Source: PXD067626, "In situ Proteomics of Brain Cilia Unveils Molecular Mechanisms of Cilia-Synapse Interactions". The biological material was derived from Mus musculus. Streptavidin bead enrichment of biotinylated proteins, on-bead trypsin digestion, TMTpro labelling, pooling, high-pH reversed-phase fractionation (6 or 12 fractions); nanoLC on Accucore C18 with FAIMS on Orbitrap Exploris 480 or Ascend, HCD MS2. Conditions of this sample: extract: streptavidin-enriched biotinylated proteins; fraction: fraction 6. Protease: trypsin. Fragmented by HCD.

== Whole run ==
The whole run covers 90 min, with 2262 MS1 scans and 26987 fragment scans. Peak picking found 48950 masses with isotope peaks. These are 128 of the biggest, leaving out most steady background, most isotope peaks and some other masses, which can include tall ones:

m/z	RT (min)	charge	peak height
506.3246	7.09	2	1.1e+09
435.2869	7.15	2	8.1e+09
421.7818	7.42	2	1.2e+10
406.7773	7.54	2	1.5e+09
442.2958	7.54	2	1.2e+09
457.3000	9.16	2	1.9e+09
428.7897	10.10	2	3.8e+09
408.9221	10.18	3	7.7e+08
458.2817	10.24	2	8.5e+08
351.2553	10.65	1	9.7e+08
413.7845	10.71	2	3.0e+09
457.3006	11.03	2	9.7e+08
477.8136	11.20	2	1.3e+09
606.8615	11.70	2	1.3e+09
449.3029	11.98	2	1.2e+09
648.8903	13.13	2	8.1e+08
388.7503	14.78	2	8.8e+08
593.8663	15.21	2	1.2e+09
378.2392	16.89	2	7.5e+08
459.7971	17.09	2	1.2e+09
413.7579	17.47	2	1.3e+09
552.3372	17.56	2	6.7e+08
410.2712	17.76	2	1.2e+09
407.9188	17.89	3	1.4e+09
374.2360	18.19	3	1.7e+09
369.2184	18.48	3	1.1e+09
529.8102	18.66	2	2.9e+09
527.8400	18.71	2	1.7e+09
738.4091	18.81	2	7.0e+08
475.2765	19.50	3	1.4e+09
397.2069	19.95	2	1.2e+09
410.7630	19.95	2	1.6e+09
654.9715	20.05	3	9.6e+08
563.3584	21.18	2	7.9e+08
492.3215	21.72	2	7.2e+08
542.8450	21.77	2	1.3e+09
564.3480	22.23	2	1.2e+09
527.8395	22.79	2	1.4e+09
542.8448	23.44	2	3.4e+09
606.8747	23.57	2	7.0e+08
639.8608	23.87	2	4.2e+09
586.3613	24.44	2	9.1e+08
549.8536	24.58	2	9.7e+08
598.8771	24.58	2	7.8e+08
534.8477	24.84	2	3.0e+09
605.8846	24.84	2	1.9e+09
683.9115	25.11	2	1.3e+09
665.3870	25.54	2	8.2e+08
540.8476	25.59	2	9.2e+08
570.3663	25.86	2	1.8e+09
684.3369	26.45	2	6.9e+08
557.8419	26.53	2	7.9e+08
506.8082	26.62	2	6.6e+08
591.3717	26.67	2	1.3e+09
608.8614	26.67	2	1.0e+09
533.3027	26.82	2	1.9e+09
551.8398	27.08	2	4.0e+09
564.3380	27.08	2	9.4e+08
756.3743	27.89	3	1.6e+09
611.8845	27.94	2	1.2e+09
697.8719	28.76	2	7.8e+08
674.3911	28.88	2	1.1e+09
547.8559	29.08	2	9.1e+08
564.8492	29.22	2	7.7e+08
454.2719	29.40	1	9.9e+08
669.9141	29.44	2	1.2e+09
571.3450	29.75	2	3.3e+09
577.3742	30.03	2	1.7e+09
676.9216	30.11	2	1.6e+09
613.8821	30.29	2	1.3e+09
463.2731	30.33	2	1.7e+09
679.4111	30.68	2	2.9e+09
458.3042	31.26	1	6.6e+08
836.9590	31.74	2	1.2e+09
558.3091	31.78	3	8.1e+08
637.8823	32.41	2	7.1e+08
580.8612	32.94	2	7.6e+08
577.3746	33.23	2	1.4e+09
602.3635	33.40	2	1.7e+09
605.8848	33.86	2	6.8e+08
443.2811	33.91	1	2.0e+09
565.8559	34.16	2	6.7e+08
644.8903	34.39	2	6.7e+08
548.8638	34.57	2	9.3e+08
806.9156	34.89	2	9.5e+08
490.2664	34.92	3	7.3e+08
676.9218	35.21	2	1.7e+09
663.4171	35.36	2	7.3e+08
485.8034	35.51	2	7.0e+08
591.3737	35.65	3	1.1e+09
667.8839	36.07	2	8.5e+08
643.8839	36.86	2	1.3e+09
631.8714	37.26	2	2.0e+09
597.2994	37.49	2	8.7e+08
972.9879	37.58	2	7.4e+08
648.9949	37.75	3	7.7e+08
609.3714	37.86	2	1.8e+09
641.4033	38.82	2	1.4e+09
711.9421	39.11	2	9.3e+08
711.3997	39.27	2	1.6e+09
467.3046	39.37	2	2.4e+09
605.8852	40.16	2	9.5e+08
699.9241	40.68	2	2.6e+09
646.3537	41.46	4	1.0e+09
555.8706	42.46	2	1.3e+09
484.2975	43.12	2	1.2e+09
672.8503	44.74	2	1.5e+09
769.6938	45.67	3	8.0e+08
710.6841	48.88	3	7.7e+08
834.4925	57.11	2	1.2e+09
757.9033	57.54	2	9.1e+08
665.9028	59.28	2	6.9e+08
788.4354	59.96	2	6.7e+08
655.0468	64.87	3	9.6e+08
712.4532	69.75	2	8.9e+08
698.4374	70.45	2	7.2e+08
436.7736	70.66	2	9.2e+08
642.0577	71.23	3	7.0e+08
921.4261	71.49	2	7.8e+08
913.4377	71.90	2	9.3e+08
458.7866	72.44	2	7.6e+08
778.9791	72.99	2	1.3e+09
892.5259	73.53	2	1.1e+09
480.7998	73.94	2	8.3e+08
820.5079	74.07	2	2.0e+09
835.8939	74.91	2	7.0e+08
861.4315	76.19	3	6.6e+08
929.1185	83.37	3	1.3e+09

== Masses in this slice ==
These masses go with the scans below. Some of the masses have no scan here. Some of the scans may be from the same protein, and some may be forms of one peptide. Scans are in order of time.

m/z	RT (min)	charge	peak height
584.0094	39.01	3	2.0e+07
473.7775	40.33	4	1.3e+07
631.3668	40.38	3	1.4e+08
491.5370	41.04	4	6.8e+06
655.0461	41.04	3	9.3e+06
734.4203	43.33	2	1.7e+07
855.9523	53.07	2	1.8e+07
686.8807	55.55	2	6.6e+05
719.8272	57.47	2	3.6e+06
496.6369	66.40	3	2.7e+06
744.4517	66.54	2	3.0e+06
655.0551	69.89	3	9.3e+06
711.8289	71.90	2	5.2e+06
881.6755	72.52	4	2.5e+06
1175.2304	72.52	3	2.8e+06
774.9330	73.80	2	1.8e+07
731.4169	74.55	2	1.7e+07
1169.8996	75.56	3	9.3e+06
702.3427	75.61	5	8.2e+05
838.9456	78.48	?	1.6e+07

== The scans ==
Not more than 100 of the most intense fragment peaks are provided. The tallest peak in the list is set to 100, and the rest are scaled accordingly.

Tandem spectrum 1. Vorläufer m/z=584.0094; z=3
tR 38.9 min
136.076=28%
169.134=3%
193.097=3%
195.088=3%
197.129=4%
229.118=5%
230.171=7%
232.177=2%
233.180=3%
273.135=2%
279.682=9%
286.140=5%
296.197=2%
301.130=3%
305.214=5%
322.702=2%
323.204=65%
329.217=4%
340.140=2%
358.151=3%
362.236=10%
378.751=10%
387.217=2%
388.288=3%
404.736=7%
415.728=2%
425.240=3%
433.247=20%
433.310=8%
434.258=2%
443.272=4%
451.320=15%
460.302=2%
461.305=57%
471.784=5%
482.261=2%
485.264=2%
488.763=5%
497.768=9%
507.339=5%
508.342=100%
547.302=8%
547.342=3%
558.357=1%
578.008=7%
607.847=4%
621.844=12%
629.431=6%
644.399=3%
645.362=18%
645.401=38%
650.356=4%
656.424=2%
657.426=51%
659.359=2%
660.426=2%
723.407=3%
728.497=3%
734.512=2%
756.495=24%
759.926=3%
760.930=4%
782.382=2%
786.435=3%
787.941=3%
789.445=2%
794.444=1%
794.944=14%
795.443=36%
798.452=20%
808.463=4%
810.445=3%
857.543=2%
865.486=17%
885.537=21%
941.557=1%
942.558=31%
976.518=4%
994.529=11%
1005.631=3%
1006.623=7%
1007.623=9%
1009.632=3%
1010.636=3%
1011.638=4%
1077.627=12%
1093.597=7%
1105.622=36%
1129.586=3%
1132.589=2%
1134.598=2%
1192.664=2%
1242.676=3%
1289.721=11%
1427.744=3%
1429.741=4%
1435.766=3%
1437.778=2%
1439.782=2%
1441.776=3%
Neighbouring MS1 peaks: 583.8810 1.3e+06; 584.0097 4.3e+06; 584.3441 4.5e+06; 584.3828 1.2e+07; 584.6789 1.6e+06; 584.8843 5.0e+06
Leading candidate: (+304.21)-GVPVVEGYHGK(+304.21), 0.99
Source protein: Methylcrotonoyl-CoA carboxylase subunit alpha, mitochondrial (Mccc1, Q99MR8)
Annotated peaks: y1 +K(+304.21) (451.320); y2 +G (508.342); y3 +H (645.401); y3^2 (323.204); y4 +Y (808.463); y4^2 (404.736); y5 +G (865.486); y5^2 (433.247); y6 +E (994.529); y6^2 (497.768); y7 +V (1093.597); y7^2 (547.302); y8 +V (1192.664); y9 +P (1289.721); y9^2 (645.362); b1 +(+304.21)-G (362.236); b2 +V (461.305); b3 +P (558.357); b4 +V (657.426); b5 +V (756.495); b6 +E (885.537); b7 +G (942.558); b8 +Y (1105.622); b9 +H (1242.676); b9^2 (621.844); b10^2 +G (650.356); y6-18 (976.518); y6-18^2 (488.763); a2 (433.310); a4 (629.431); a5 (728.497); a6 (857.543); a8 (1077.627); precursor-18^3 (578.008); internal VP-28 (169.134); internal HG (195.088); internal VP (197.129); internal VE (229.118); internal YH-28 (273.135); internal VEG (286.140); internal VPV (296.197); internal YH (301.130); internal GYH (358.151); internal PVVE (425.240); internal PVVEG (482.261); imm. Y (136.076); tag ion (305.214)

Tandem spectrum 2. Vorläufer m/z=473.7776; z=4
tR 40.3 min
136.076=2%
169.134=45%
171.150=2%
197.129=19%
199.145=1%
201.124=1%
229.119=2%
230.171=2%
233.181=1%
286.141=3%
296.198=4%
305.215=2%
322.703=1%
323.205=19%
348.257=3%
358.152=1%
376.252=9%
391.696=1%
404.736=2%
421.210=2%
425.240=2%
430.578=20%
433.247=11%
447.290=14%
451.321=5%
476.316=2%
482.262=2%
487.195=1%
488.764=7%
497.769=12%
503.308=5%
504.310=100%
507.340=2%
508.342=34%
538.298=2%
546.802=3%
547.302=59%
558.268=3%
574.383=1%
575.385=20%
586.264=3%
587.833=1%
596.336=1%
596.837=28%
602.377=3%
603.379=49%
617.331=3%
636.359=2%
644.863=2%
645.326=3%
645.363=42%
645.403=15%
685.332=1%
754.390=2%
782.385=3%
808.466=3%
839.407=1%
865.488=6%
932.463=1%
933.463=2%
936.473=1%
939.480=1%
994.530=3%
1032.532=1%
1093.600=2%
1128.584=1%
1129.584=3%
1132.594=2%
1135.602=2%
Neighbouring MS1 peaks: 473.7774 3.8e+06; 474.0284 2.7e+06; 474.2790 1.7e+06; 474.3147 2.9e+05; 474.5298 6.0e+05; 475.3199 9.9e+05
Against scan 1, this peptide measures about 142.07 Da heavier. Shared peaks include scan 1's y4^2, y5, y5^2, y6, y6^2, y7, y7^2 and y9^2. Moved by the same mass: that scan's b1 to 504.310 (b3 here), b2 to 603.379 (b4 here).
Leading candidate: (+304.21)-AAGVPVVEGYHGK(+304.21), 0.99
Source protein: Methylcrotonoyl-CoA carboxylase subunit alpha, mitochondrial (Mccc1, Q99MR8)
Annotated peaks: y1 +K(+304.21) (451.321); y2 +G (508.342); y3 +H (645.403); y3^2 (323.205); y4 +Y (808.466); y4^2 (404.736); y5 +G (865.488); y5^2 (433.247); y6 +E (994.530); y6^2 (497.769); y7 +V (1093.600); y7^2 (547.302); y8^2 +V (596.837); y9^2 +P (645.363); y9^3 (430.578); b1 +(+304.21)-A (376.252); b2 +A (447.290); b3 +G (504.310); b4 +V (603.379); y6-18^2 (488.764); y7-18^2 (538.298); y8-18^2 (587.833); y9-18^2 (636.359); a1 (348.257); a3 (476.316); a4 (575.385); internal VP-28 (169.134); internal VV-28 (171.150); internal VP (197.129); internal VV (199.145); internal VE-28 (201.124); internal VE (229.119); internal VEG (286.141); internal VPV (296.198); internal GYH (358.152); internal PVVE (425.240); internal PVVEG (482.262); internal EGYH (487.195); internal PVVEGY (645.326); imm. Y (136.076); tag ion (305.215)

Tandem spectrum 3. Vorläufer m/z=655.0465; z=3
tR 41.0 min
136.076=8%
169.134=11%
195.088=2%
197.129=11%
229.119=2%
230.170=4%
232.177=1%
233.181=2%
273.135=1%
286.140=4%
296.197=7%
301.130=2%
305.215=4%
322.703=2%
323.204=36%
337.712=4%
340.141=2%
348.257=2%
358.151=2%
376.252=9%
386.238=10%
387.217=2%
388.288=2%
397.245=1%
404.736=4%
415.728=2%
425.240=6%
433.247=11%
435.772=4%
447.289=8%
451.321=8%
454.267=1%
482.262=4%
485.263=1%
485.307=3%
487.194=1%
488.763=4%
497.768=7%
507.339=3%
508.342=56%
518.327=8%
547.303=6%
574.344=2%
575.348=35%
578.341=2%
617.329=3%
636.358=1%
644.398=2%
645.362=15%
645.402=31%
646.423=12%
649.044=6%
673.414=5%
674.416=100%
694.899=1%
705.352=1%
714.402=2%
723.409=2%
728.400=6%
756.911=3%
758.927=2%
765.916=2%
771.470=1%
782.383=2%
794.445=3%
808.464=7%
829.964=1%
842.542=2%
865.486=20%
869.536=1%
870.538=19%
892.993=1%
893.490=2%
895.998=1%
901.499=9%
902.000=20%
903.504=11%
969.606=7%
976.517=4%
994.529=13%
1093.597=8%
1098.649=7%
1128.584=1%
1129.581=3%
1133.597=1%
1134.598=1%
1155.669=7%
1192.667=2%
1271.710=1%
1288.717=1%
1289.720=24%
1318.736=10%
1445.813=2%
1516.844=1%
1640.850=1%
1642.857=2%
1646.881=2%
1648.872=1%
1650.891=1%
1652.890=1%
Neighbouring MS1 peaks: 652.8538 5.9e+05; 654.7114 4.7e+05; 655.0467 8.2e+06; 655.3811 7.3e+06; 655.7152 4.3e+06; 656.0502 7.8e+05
Compared with scan 2, this peptide measures about 71.04 Da heavier. Shared peaks include that scan's y4^2, y5, y5^2, y6, y6^2, y7, y7^2 and y9^2. Moved by the same mass: scan 2's b3 to 575.348 (b4 here), b4 to 674.416 (b5 here).
Leading candidate: (+304.21)-AAAGVPVVEGYHGK(+304.21), 0.99
Source protein: Methylcrotonoyl-CoA carboxylase subunit alpha, mitochondrial (Mccc1, Q99MR8)
Annotated peaks: y1 +K(+304.21) (451.321); y2 +G (508.342); y3 +H (645.402); y3^2 (323.204); y4 +Y (808.464); y4^2 (404.736); y5 +G (865.486); y5^2 (433.247); y6 +E (994.529); y6^2 (497.768); y7 +V (1093.597); y7^2 (547.303); y8 +V (1192.667); y9 +P (1289.720); y9^2 (645.362); y10^2 +V (694.899); y11 +G (1445.813); y11^2 (723.409); y12 +A (1516.844); y12^2 (758.927); y13^2 +A (794.445); b1 +(+304.21)-A (376.252); b2 +A (447.289); b3 +A (518.327); b4 +G (575.348); b5 +V (674.416); b6 +P (771.470); b7 +V (870.538); b8 +V (969.606); b9 +E (1098.649); b10 +G (1155.669); b11 +Y (1318.736); b12^2 +H (728.400); b13^2 +G (756.911); y6-18 (976.517); y6-18^2 (488.763); y9-18 (1271.710); y9-18^2 (636.358); y11-18^2 (714.402); a1 (348.257); a5 (646.423); a7 (842.542); precursor-18^3 (649.044); internal VP-28 (169.134); internal HG (195.088); internal VP (197.129); internal VE (229.119); internal YH-28 (273.135); internal VEG (286.140); internal VPV (296.197); internal YH (301.130); internal GYH (358.151); internal PVVE (425.240); internal PVVEG (482.262); internal EGYH (487.194); imm. Y (136.076); tag ion (305.215)

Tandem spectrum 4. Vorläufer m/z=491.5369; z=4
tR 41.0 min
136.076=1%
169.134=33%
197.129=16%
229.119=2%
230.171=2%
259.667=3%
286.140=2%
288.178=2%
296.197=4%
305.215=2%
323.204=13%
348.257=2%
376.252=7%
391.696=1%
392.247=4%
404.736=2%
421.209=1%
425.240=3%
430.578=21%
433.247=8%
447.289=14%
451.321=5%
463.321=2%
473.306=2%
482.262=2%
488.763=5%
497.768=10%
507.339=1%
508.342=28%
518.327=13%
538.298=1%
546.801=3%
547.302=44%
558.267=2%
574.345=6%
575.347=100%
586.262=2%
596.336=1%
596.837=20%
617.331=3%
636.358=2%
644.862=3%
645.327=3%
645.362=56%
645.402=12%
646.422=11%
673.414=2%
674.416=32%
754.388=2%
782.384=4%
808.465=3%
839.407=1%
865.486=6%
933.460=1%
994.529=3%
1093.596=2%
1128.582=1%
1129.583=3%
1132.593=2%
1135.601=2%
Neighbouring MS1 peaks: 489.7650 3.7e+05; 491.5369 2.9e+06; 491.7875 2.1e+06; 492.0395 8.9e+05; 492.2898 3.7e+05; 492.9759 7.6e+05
The same neutral mass as scan 3, at another charge and at about the same time. Shared peaks include that scan's y4^2, y5, y5^2, y6, y6^2, y7, y7^2 and y9^2.
Leading candidate: (+304.21)-AAAGVPVVEGYHGK(+304.21), 0.99
Source protein: Methylcrotonoyl-CoA carboxylase subunit alpha, mitochondrial (Mccc1, Q99MR8)
Annotated peaks: y1 +K(+304.21) (451.321); y2 +G (508.342); y3 +H (645.402); y3^2 (323.204); y4 +Y (808.465); y4^2 (404.736); y5 +G (865.486); y5^2 (433.247); y6 +E (994.529); y6^2 (497.768); y7 +V (1093.596); y7^2 (547.302); y8^2 +V (596.837); y9^2 +P (645.362); y9^3 (430.578); b1 +(+304.21)-A (376.252); b2 +A (447.289); b3 +A (518.327); b4 +G (575.347); b5 +V (674.416); y6-18^2 (488.763); y7-18^2 (538.298); y9-18^2 (636.358); a1 (348.257); a5 (646.422); internal VP-28 (169.134); internal VP (197.129); internal VE (229.119); internal VEG (286.140); internal VPV (296.197); internal PVVE (425.240); internal PVVEG (482.262); internal PVVEGY (645.327); imm. Y (136.076); tag ion (305.215)

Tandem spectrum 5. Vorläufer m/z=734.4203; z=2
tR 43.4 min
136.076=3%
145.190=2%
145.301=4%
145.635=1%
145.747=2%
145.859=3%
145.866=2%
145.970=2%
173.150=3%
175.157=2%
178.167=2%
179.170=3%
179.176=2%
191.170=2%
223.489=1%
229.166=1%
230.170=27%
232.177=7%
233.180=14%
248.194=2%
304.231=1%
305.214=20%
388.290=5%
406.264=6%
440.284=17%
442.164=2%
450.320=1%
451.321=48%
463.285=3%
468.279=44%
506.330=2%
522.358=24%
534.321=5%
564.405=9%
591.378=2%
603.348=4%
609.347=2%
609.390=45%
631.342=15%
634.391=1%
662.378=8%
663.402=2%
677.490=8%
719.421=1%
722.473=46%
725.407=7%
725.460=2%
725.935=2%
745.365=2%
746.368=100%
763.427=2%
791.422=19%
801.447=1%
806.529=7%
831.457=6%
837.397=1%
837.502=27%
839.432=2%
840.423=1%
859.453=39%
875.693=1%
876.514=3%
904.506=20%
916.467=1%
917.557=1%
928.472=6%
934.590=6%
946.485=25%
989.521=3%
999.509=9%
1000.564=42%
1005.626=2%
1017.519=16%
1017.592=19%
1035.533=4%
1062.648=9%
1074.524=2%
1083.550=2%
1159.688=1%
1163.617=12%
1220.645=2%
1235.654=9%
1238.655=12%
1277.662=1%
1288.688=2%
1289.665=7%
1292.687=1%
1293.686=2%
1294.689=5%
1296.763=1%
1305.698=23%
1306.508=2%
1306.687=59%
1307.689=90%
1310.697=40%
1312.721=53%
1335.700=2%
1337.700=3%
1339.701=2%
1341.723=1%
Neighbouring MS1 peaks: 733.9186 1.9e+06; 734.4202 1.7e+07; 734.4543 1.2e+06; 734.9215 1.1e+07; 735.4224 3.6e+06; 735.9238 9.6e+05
Leading candidate: (+304.21)-YYGLDTK(+304.21), 0.85
Source protein: Isoform 2 of Leucine-rich repeat flightless-interacting protein 1 (Lrrfip1, Q3UZ39-2) (or a close relative)
Annotated peaks: y1 +K(+304.21) (451.321); y5 (837.502); y6 +Y (1000.564); b1 +(+304.21)-Y (468.279); b2 +Y (631.342); b4 +GL (801.447); b5 +D (916.467); b6 +T (1017.519); b6-18 (999.509); a1 (440.284); a2 (603.348); a6 (989.521); imm. Y (136.076); tag ion (305.214)

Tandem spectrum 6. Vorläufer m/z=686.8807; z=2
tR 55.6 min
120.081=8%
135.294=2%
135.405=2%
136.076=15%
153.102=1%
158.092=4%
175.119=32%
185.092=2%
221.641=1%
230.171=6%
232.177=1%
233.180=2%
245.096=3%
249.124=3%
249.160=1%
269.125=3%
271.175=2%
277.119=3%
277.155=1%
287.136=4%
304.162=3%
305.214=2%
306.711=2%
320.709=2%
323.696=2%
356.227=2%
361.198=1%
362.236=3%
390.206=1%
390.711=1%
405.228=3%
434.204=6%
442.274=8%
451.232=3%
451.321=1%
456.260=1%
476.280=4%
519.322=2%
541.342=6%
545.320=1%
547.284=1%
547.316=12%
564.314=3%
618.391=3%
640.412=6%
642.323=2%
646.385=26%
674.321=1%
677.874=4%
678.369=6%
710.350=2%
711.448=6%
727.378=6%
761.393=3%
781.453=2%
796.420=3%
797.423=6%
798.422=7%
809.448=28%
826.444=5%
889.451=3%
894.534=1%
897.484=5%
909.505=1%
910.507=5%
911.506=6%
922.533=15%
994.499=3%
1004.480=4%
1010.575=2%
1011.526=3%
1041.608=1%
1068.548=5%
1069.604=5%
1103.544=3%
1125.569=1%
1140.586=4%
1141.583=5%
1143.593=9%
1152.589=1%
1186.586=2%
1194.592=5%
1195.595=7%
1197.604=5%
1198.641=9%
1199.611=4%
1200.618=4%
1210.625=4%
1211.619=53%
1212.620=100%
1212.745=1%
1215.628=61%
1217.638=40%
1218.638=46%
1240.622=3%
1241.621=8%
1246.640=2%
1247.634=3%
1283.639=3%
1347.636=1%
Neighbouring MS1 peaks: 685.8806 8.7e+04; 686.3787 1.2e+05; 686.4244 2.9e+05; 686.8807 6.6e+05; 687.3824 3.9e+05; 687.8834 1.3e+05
Leading candidate: (+304.21)-GNAVYLFER, 0.99
Source protein: Methylcrotonoyl-CoA carboxylase subunit alpha, mitochondrial (Mccc1, Q99MR8)
Annotated peaks: y1 +R (175.119); y2 +E (304.162); y3 +F (451.232); y4 +L (564.314); y5 +Y (727.378); y6 +V (826.444); y7 +A (897.484); y8 +N (1011.526); b1 +(+304.21)-G (362.236); b2 +N (476.280); b3 +A (547.316); b4 +V (646.385); b5 +Y (809.448); b6 +L (922.533); b7 +F (1069.604); b8 +E (1198.641); y1-17 (158.092); y2-17 (287.136); y3-17 (434.204); y4-17 (547.284); y5-17 (710.350); y8-17 (994.499); a3 (519.322); a4 (618.391); a5 (781.453); a6 (894.534); a7 (1041.608); precursor-18^2 (677.874); precursor-17^2 (678.369); internal LFE (390.206); imm. F (120.081); imm. Y (136.076); tag ion (305.214)

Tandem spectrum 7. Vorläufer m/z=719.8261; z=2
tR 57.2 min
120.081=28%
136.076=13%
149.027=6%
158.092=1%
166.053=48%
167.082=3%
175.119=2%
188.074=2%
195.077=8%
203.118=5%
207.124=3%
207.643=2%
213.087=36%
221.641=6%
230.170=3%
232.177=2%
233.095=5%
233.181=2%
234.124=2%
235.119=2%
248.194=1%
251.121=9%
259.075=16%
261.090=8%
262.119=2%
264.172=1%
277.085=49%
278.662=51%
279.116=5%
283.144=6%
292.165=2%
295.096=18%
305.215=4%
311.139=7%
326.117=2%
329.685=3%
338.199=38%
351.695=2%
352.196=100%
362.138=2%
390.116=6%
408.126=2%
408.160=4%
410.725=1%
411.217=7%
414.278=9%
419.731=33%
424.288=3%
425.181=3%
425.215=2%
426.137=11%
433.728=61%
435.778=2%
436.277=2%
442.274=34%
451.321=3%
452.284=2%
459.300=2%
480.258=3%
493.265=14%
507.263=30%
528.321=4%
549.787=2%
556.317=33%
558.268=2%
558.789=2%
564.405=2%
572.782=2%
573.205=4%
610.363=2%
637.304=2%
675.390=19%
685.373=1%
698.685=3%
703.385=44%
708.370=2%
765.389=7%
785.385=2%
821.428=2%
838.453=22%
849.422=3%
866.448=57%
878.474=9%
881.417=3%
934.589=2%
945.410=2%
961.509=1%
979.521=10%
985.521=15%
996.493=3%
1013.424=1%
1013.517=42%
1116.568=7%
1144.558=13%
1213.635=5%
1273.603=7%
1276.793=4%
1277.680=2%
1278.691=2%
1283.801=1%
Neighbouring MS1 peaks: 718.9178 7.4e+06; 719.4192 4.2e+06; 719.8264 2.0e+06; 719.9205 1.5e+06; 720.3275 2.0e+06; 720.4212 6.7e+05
Leading candidate: (+304.21)-HNFYFMEM(+15.99), 0.99
Source protein: Methylcrotonoyl-CoA carboxylase subunit alpha, mitochondrial (Mccc1, Q99MR8)
Annotated peaks: y1 +M(+15.99) (166.053); y2 +E (295.096); y3 +M (426.137); y4 +F (573.205); b1 +(+304.21)-H (442.274); b2 +N (556.317); b3 +F (703.385); b4 +Y (866.448); b4^2 (433.728); b5 +F (1013.517); b5^2 (507.263); b6 +M (1144.558); b6^2 (572.782); b7 +E (1273.603); b7^2 (637.304); y2-18 (277.085); y3-64 (362.138); y3-18 (408.126); b3-18 (685.373); b4-17 (849.422); b4-17^2 (425.215); b5-17 (996.493); a1 (414.278); a2 (528.321); a3 (675.390); a4 (838.453); a5 (985.521); a6 (1116.568); internal ME-28 (233.095); internal NF-28 (234.124); internal FM-28 (251.121); internal ME (261.090); internal NF (262.119); internal FM (279.116); internal FY-28 (283.144); internal FY (311.139); internal FME (408.160); internal NFY (425.181); imm. F (120.081); imm. Y (136.076); tag ion (305.215)

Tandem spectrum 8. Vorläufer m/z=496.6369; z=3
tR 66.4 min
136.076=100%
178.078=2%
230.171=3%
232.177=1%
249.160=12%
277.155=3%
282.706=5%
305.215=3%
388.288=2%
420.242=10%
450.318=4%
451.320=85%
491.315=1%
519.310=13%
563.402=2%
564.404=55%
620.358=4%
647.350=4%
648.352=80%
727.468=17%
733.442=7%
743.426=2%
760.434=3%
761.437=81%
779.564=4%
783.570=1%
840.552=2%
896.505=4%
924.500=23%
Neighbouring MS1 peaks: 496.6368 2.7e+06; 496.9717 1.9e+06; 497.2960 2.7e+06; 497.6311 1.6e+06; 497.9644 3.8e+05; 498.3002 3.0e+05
Leading candidate: (+304.21)-DVELYLK(+304.21), 0.99
Source protein: TBC1 domain family member 13 (Tbc1d13, Q8R3D1)
Annotated peaks: y1 +K(+304.21) (451.320); y2 +L (564.404); y2^2 (282.706); y3 +Y (727.468); y4 +L (840.552); b1 +(+304.21)-D (420.242); b2 +V (519.310); b3 +E (648.352); b4 +L (761.437); b5 +Y (924.500); b4-18 (743.426); a2 (491.315); a3 (620.358); a4 (733.442); a5 (896.505); internal LY-28 (249.160); internal LY (277.155); imm. Y (136.076); tag ion (305.215)

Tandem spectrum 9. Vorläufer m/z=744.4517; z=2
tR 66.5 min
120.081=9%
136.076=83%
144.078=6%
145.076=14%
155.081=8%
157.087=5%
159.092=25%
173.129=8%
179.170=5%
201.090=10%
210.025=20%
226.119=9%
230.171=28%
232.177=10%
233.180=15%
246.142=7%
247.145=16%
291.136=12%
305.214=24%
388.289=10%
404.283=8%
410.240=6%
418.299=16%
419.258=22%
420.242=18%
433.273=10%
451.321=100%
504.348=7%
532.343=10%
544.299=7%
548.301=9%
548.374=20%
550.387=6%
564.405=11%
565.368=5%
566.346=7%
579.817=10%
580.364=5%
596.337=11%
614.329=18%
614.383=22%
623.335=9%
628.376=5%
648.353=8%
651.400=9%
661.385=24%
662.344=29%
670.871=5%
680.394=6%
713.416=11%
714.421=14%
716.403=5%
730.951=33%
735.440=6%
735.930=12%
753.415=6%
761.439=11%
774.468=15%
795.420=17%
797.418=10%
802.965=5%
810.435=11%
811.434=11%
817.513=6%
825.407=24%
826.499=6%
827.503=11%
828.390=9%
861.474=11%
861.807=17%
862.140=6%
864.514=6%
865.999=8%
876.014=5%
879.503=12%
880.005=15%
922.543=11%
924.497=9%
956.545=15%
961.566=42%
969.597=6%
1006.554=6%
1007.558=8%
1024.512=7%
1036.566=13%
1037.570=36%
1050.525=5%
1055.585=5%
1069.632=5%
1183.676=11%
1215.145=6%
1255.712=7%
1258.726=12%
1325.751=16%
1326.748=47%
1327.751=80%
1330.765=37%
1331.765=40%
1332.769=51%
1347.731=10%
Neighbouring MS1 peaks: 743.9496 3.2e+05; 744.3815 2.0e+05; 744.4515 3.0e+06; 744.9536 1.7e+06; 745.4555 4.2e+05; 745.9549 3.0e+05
Same neutral mass as scan 8, in a different charge state and at about the same time. The peaks in common include that scan's b1, b3, b4, b5, y1 and y2.
Leading candidate: (+304.21)-DVELYLK(+304.21), 0.98
Source protein: TBC1 domain family member 13 (Tbc1d13, Q8R3D1)
Annotated peaks: y1 +K(+304.21) (451.321); y2 +L (564.405); y5 +ELY (969.597); b1 +(+304.21)-D (420.242); b3 +VE (648.353); b4 +L (761.439); b5 +Y (924.497); precursor-18^2 (735.440); imm. Y (136.076); tag ion (305.214)

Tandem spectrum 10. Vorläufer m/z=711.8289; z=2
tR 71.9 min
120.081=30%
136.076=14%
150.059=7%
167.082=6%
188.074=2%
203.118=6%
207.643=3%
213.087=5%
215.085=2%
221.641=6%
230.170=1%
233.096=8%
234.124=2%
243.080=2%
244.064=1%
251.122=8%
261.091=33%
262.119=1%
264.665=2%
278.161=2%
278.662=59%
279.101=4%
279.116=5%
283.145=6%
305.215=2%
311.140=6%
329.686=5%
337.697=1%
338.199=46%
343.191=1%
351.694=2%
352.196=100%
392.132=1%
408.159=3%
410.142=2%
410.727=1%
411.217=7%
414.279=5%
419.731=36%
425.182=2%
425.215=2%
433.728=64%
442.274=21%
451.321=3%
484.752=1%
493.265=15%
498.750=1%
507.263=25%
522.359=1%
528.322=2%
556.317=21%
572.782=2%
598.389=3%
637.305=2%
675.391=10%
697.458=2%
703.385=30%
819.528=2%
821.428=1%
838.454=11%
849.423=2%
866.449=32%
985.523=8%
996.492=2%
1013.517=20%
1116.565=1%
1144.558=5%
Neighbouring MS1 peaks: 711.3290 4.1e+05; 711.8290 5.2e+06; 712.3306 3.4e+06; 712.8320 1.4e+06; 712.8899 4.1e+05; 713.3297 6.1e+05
Compared with scan 7, the neutral mass is about 15.99 Da lighter. Shared peaks include that scan's b3, b4, b4^2, b5, b5^2, b6, b6^2 and b7^2. Shifted by that mass: that scan's y1 to 150.059, y2 to 279.101, y3 to 410.142.
Leading candidate: (+304.21)-HNFYFMEM, 0.99
Source protein: Methylcrotonoyl-CoA carboxylase subunit alpha, mitochondrial (Mccc1, Q99MR8)
Annotated peaks: y1 +M (150.059); y2 +E (279.101); y3 +M (410.142); b1 +(+304.21)-H (442.274); b2 +N (556.317); b3 +F (703.385); b4 +Y (866.449); b4^2 (433.728); b5 +F (1013.517); b5^2 (507.263); b6 +M (1144.558); b6^2 (572.782); b7^2 +E (637.305); y2-18 (261.091); y3-18 (392.132); b4-17 (849.423); b4-17^2 (425.215); b5-17 (996.492); b5-17^2 (498.750); a1 (414.279); a2 (528.322); a3 (675.391); a4 (838.454); a5 (985.523); a6 (1116.565); internal NF-28 (234.124); internal FM-28 (251.122); internal NF (262.119); internal FM (279.116); internal FY-28 (283.145); internal FY (311.140); internal FME (408.159); internal NFY (425.182); imm. F (120.081); imm. Y (136.076); tag ion (305.215)

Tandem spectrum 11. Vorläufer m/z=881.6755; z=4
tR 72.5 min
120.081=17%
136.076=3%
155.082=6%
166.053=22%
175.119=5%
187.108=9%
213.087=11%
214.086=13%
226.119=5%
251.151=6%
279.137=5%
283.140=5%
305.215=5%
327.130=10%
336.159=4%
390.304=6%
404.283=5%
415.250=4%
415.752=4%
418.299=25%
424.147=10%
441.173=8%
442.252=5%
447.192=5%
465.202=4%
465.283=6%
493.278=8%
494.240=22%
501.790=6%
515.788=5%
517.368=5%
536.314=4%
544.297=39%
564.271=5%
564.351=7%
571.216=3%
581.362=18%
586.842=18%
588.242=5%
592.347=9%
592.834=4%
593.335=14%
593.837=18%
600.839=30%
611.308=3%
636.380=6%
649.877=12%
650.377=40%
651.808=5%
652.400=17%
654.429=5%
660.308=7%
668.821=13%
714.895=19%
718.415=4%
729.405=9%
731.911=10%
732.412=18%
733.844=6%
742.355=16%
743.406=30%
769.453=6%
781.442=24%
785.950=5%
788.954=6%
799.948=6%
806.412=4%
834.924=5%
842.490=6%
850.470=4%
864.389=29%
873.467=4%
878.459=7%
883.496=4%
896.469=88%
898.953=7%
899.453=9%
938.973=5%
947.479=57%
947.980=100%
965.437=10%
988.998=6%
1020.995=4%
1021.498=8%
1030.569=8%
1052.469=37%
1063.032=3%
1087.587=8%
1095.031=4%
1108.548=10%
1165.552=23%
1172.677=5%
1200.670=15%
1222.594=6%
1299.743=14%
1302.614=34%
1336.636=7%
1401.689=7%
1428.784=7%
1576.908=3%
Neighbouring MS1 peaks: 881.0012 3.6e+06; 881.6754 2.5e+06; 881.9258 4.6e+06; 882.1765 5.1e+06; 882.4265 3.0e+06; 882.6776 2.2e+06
Leading candidate: (+304.21)-IYAEDPDNNFM(+15.99)PGAGPLVHLSTPSADMSTR, 0.99
Source protein: Methylcrotonoyl-CoA carboxylase subunit alpha, mitochondrial (Mccc1, Q99MR8)
Annotated peaks: y1 +R (175.119); y4 +MST (494.240); y8 (864.389); y9 +T (965.437); y10 +S (1052.469); y11 +L (1165.552); y12 +H (1302.614); y12^2 (651.808); y13 +V (1401.689); y15^2 +PL (806.412); y16^2 +G (834.924); y18^2 +GA (898.953); y19^2 +P (947.479); y20^2 +M(+15.99) (1020.995); b1 +(+304.21)-I (418.299); b2 +Y (581.362); b3 +A (652.400); b4 +E (781.442); b5 +D (896.469); b7 +PD (1108.548); b8 +N (1222.594); b9 +N (1336.636); y19-17^2 (938.973); y20-64^2 (988.998); b5-18 (878.459); a1 (390.304); internal PGA (226.119); internal PGAG (283.140); internal PDN (327.130); internal PDNN (441.173); internal PGAGPL (493.278); internal PDNNF (588.242); imm. F (120.081); imm. Y (136.076); tag ion (305.215); y18^2 isotope (899.453); y19^2 isotope (947.980); y20^2 isotope (1021.498)

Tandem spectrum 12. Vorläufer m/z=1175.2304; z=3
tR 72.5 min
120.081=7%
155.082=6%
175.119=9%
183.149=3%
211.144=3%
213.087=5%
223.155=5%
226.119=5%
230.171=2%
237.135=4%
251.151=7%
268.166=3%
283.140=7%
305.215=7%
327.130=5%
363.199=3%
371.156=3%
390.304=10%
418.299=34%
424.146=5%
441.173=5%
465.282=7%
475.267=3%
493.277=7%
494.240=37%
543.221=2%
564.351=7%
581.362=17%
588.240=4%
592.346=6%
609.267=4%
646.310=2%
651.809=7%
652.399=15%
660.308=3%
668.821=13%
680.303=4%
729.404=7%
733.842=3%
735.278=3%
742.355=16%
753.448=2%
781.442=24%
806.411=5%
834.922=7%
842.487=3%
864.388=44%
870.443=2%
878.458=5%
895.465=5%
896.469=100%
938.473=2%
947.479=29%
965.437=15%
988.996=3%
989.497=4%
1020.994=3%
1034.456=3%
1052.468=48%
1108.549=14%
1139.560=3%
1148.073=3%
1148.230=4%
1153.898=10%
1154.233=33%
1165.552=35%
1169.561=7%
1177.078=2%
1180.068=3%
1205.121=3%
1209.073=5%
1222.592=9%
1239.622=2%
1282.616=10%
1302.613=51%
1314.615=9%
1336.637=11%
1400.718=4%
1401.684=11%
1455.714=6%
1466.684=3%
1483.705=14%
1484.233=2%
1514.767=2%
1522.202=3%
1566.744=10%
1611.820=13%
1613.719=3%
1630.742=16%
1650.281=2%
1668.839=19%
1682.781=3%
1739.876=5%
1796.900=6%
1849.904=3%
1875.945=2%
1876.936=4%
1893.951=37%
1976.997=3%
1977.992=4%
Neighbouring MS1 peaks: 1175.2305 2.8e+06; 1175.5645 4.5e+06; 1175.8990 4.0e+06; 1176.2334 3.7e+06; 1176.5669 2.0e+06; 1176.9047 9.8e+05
The same neutral mass as scan 11, in a different charge state and at about the same time. The peaks in common include scan 11's y11, y12, y12^2, y13, y15^2, y16^2, y19^2 and y20^2.
Leading candidate: (+304.21)-IYAEDPDNNFM(+15.99)PGAGPLVHLSTPSADMSTR, 0.99
Source protein: Methylcrotonoyl-CoA carboxylase subunit alpha, mitochondrial (Mccc1, Q99MR8)
Annotated peaks: y1 +R (175.119); y3 +ST (363.199); y4 +M (494.240); y5 +D (609.267); y6 +A (680.303); y8 +PS (864.388); y9 +T (965.437); y10 +S (1052.468); y11 +L (1165.552); y12 +H (1302.613); y12^2 (651.809); y13 +V (1401.684); y14 +L (1514.767); y15 +P (1611.820); y15^2 (806.411); y16 +G (1668.839); y16^2 (834.922); y17 +A (1739.876); y17^2 (870.443); y18 +G (1796.900); y19 +P (1893.951); y19^2 (947.479); y20^2 +M(+15.99) (1020.994); y25^2 (1314.615); b1 +(+304.21)-I (418.299); b2 +Y (581.362); b3 +A (652.399); b4 +E (781.442); b5 +D (896.469); b7 +PD (1108.549); b8 +N (1222.592); b9 +N (1336.637); b10 +F (1483.705); b11 +M(+15.99) (1630.742); b19^2 (1180.068); y10-18 (1034.456); y19-18 (1875.945); y19-17 (1876.936); y19-18^2 (938.473); y20-64 (1976.997); y20-64^2 (988.996); y25-64^2 (1282.616); b5-18 (878.458); b10-17 (1466.684); b11-64 (1566.744); b11-17 (1613.719); a1 (390.304); a4 (753.448); a10 (1455.714); precursor-64^3 (1153.898); precursor-17^3 (1169.561); internal PG (155.082); internal PL-28 (183.149); internal PL (211.144); internal DP (213.087); internal HL-28 (223.155); internal PGA (226.119); internal VH (237.135); internal HL (251.151); internal GPL (268.166); internal PGAG (283.140); internal PDN (327.130); internal PSAD (371.156); internal PDNN (441.173); internal PGAGPL (493.277); internal PDNNF (588.240); internal PDNNFM(+15.99) (735.278); imm. F (120.081); tag ion (305.215); y20-64^2 isotope (989.497); precursor-64^3 isotope (1154.233); y20-64 isotope (1977.992)

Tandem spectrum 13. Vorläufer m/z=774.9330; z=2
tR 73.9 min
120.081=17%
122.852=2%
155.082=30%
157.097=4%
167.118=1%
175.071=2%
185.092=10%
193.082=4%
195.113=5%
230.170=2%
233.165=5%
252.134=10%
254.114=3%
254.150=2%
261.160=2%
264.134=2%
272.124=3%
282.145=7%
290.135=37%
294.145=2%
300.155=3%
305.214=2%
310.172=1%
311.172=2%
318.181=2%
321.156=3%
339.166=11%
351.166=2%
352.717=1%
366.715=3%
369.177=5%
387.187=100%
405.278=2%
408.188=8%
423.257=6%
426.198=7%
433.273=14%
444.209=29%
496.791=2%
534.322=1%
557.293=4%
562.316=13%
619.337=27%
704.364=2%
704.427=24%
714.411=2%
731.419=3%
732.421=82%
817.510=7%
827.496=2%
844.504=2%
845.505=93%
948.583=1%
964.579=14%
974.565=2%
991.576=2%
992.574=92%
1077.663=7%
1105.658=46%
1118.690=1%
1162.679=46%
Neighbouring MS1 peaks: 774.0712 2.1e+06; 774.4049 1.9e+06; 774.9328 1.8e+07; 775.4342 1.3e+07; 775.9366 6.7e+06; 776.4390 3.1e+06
Leading candidate: (+304.21)-QEGIIFIGPPSS, 0.99
Source protein: Methylcrotonoyl-CoA carboxylase subunit alpha, mitochondrial (Mccc1, Q99MR8)
Annotated peaks: y2 +SS (193.082); y3 +P (290.135); y4 +P (387.187); y5 +G (444.209); y6 +I (557.293); y7 +F (704.364); b1 +(+304.21)-Q (433.273); b2 +E (562.316); b3 +G (619.337); b4 +I (732.421); b5 +I (845.505); b6 +F (992.574); b7 +I (1105.658); b8 +G (1162.679); y2-18 (175.071); y3-18 (272.124); y4-18 (369.177); y5-18 (426.198); b4-18 (714.411); b5-18 (827.496); b6-18 (974.565); a1 (405.278); a2 (534.322); a4 (704.427); a5 (817.510); a6 (964.579); a7 (1077.663); internal GP (155.082); internal PS-28 (157.097); internal PP-28 (167.118); internal PS (185.092); internal PP (195.113); internal IF-28 (233.165); internal GPP (252.134); internal IF (261.160); internal PPS-18 (264.134); internal PPS (282.145); internal EGI (300.155); internal FIG (318.181); internal GPPS (339.166); imm. F (120.081); tag ion (305.214)

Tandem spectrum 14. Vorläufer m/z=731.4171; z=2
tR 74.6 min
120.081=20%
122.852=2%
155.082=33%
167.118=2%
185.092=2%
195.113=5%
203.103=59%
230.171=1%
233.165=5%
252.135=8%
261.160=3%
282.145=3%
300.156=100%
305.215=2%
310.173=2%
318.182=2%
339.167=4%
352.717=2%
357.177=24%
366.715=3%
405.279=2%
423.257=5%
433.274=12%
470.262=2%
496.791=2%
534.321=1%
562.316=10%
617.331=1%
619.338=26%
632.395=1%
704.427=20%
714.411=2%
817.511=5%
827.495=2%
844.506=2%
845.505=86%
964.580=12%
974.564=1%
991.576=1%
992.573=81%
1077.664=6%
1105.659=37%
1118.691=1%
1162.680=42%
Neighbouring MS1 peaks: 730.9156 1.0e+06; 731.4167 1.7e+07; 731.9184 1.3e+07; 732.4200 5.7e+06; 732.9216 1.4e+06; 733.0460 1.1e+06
Compared with scan 13, the neutral mass is about 87.03 Da lighter. The peaks in common include scan 13's b1, b2, b3, b5, b6, b7 and b8. Moved by the same mass: that scan's y3 to 203.103 (y2 here), y4 to 300.156 (y3 here), y5 to 357.177 (y4 here), y6 to 470.262 (y5 here), y7 to 617.331 (y6 here).
Leading candidate: (+304.21)-QEGIIFIGPPS, 0.99
Source protein: Methylcrotonoyl-CoA carboxylase subunit alpha, mitochondrial (Mccc1, Q99MR8)
Annotated peaks: y2 +PS (203.103); y3 +P (300.156); y4 +G (357.177); y5 +I (470.262); y6 +F (617.331); b1 +(+304.21)-Q (433.274); b2 +E (562.316); b3 +G (619.338); b5 +II (845.505); b6 +F (992.573); b7 +I (1105.659); b8 +G (1162.680); y2-18 (185.092); y3-18 (282.145); y4-18 (339.167); b4-18 (714.411); b5-18 (827.495); b6-18 (974.564); a1 (405.279); a2 (534.321); a5 (817.511); a6 (964.580); a7 (1077.664); internal GP (155.082); internal PP-28 (167.118); internal PP (195.113); internal IF-28 (233.165); internal GPP (252.135); internal IF (261.160); internal FIG (318.182); imm. F (120.081); tag ion (305.215)

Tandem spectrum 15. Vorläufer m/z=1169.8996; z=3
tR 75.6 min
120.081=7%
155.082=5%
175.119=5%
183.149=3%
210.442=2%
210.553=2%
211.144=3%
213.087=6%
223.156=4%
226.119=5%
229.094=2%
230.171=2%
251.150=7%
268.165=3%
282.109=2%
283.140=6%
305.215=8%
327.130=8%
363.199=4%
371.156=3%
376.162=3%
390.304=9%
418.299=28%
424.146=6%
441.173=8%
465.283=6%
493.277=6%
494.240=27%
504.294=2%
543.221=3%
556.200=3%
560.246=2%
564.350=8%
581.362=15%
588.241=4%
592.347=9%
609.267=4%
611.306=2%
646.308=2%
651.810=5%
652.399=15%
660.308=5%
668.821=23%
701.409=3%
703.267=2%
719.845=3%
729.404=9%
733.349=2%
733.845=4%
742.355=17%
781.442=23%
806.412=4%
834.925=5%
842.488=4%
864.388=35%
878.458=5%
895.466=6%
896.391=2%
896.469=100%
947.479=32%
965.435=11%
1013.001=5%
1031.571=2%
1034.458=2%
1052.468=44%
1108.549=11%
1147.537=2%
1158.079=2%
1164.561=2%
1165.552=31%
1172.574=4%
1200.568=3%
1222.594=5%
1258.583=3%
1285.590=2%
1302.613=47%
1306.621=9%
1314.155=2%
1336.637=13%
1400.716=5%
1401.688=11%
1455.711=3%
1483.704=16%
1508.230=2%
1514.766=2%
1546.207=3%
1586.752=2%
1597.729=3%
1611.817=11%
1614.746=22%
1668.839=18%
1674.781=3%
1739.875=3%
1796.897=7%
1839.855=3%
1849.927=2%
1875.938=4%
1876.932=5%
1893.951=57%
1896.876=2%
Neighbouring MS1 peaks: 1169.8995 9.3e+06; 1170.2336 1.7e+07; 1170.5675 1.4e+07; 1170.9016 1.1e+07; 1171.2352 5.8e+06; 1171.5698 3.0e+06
Compared with scan 12, this peptide measures about 15.99 Da lighter. The peaks in common include that scan's y15, y15^2, y16, y16^2, y17, y18, y19 and y19^2. Moved by the same mass, divided by the ion's charge: that scan's b11 to 1614.746, y20^2 to 1013.001, y25^2 to 1306.621.
Leading candidate: (+304.21)-IYAEDPDNNFMPGAGPLVHLSTPSADMSTR, 0.99
Source protein: Methylcrotonoyl-CoA carboxylase subunit alpha, mitochondrial (Mccc1, Q99MR8)
Annotated peaks: y1 +R (175.119); y3 +ST (363.199); y4 +M (494.240); y5 +D (609.267); y8 +PSA (864.388); y9 +T (965.435); y10 +S (1052.468); y11 +L (1165.552); y12 +H (1302.613); y12^2 (651.810); y13 +V (1401.688); y14 +L (1514.766); y15 +P (1611.817); y15^2 (806.412); y16 +G (1668.839); y16^2 (834.925); y17 +A (1739.875); y18 +G (1796.897); y19 +P (1893.951); y19^2 (947.479); y20^2 +M (1013.001); y23^2 +NNF (1200.568); y25^2 +PD (1306.621); b1 +(+304.21)-I (418.299); b2 +Y (581.362); b3 +A (652.399); b4 +E (781.442); b5 +D (896.469); b7 +PD (1108.549); b8 +N (1222.594); b9 +N (1336.637); b10 +F (1483.704); b11 +M (1614.746); b14 +PGA (1839.855); b15 +G (1896.876); y10-18 (1034.458); y11-18 (1147.537); y12-17 (1285.590); y19-18 (1875.938); y19-17 (1876.932); b5-18 (878.458); b11-17 (1597.729); b22-17^2 (1314.155); a1 (390.304); a10 (1455.711); a11 (1586.752); internal PG (155.082); internal PL-28 (183.149); internal PL (211.144); internal DP (213.087); internal HL-28 (223.156); internal PGA (226.119); internal NN (229.094); internal HL (251.150); internal GPL (268.165); internal PGAG (283.140); internal PDN (327.130); internal PSAD (371.156); internal NNF (376.162); internal PDNN (441.173); internal PGAGPL (493.277); internal PDNNF (588.241); imm. F (120.081); tag ion (305.215)

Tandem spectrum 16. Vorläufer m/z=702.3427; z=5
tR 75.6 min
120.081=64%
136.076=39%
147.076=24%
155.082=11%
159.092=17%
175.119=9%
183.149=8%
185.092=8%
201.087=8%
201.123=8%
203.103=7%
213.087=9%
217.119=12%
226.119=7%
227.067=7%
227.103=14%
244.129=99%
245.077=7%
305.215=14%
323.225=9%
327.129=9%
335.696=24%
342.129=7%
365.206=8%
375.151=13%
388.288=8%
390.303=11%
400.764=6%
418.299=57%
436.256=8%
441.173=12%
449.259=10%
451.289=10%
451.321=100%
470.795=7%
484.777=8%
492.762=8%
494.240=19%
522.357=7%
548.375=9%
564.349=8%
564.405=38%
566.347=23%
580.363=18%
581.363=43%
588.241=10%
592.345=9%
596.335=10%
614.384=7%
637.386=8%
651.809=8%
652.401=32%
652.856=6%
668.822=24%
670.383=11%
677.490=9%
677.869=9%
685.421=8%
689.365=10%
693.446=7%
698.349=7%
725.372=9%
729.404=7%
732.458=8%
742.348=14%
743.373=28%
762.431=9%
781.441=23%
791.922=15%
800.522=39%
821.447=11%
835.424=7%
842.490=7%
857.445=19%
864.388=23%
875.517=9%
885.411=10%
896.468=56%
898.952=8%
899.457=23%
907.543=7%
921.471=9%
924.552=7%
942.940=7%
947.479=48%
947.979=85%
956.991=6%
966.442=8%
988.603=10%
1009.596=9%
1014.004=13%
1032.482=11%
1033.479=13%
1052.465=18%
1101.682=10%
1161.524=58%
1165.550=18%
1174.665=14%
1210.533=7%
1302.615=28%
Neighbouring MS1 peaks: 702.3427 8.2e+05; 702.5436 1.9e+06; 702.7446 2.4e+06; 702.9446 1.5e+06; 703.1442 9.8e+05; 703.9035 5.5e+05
The same neutral mass as scan 15, at another charge and at about the same time. Recurring here: that scan's y1, y4, y8, y10, y11, y12, y12^2 and y19^2.
Leading candidate: (+304.21)-IYAEDPDNNFMPGAGPLVHLSTPSADMSTR, 0.90
Source protein: Methylcrotonoyl-CoA carboxylase subunit alpha, mitochondrial (Mccc1, Q99MR8)
Annotated peaks: y1 +R (175.119); y4 +MST (494.240); y8 (864.388); y10 +ST (1052.465); y11 +L (1165.550); y12 +H (1302.615); y12^2 (651.809); y18^2 (898.952); y19^2 +P (947.479); b1 +(+304.21)-I (418.299); b2 +Y (581.363); b3 +A (652.401); b4 +E (781.441); b5 +D (896.468); a1 (390.303); internal PGA (226.119); internal PDN (327.129); internal EDP (342.129); internal PDNN (441.173); internal PDNNF (588.241); imm. F (120.081); imm. Y (136.076); tag ion (305.215); y19^2 isotope (947.979)

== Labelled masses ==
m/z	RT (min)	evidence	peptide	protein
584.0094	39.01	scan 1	(+304.21)-GVPVVEGYHGK(+304.21)	Mccc1
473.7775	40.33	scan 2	(+304.21)-AAGVPVVEGYHGK(+304.21)	Mccc1
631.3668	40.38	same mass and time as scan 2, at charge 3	(+304.21)-AAGVPVVEGYHGK(+304.21)	Mccc1
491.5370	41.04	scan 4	(+304.21)-AAAGVPVVEGYHGK(+304.21)	Mccc1
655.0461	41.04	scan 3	(+304.21)-AAAGVPVVEGYHGK(+304.21)	Mccc1
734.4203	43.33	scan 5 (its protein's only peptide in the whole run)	(+304.21)-YYGLDTK(+304.21)	Lrrfip1 (or a close relative) (rests on one peptide)
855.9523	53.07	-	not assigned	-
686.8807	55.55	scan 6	(+304.21)-GNAVYLFER	Mccc1
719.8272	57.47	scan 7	(+304.21)-HNFYFMEM(+15.99)	Mccc1
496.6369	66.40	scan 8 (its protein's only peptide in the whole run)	(+304.21)-DVELYLK(+304.21)	Tbc1d13 (rests on one peptide)
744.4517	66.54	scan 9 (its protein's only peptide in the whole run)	(+304.21)-DVELYLK(+304.21)	Tbc1d13 (rests on one peptide)
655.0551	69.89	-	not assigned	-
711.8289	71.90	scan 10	(+304.21)-HNFYFMEM	Mccc1
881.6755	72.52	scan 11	(+304.21)-IYAEDPDNNFM(+15.99)PGAGPLVHLSTPSADMSTR	Mccc1
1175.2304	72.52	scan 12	(+304.21)-IYAEDPDNNFM(+15.99)PGAGPLVHLSTPSADMSTR	Mccc1
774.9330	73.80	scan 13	(+304.21)-QEGIIFIGPPSS	Mccc1
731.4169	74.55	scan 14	(+304.21)-QEGIIFIGPPS	Mccc1
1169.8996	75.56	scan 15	(+304.21)-IYAEDPDNNFMPGAGPLVHLSTPSADMSTR	Mccc1
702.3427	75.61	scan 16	(+304.21)-IYAEDPDNNFMPGAGPLVHLSTPSADMSTR	Mccc1
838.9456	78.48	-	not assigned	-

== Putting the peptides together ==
- Scans 1, 2, 3, 4, 6, 7, 10, 11, 12, 13, 14, 15 and 16: 8 peptides of Methylcrotonoyl-CoA carboxylase subunit alpha, mitochondrial (Mccc1, Q99MR8). These scans cover residues 140-151, 167-180, 262-270, 325-332 and 382-411 of its 717 residues.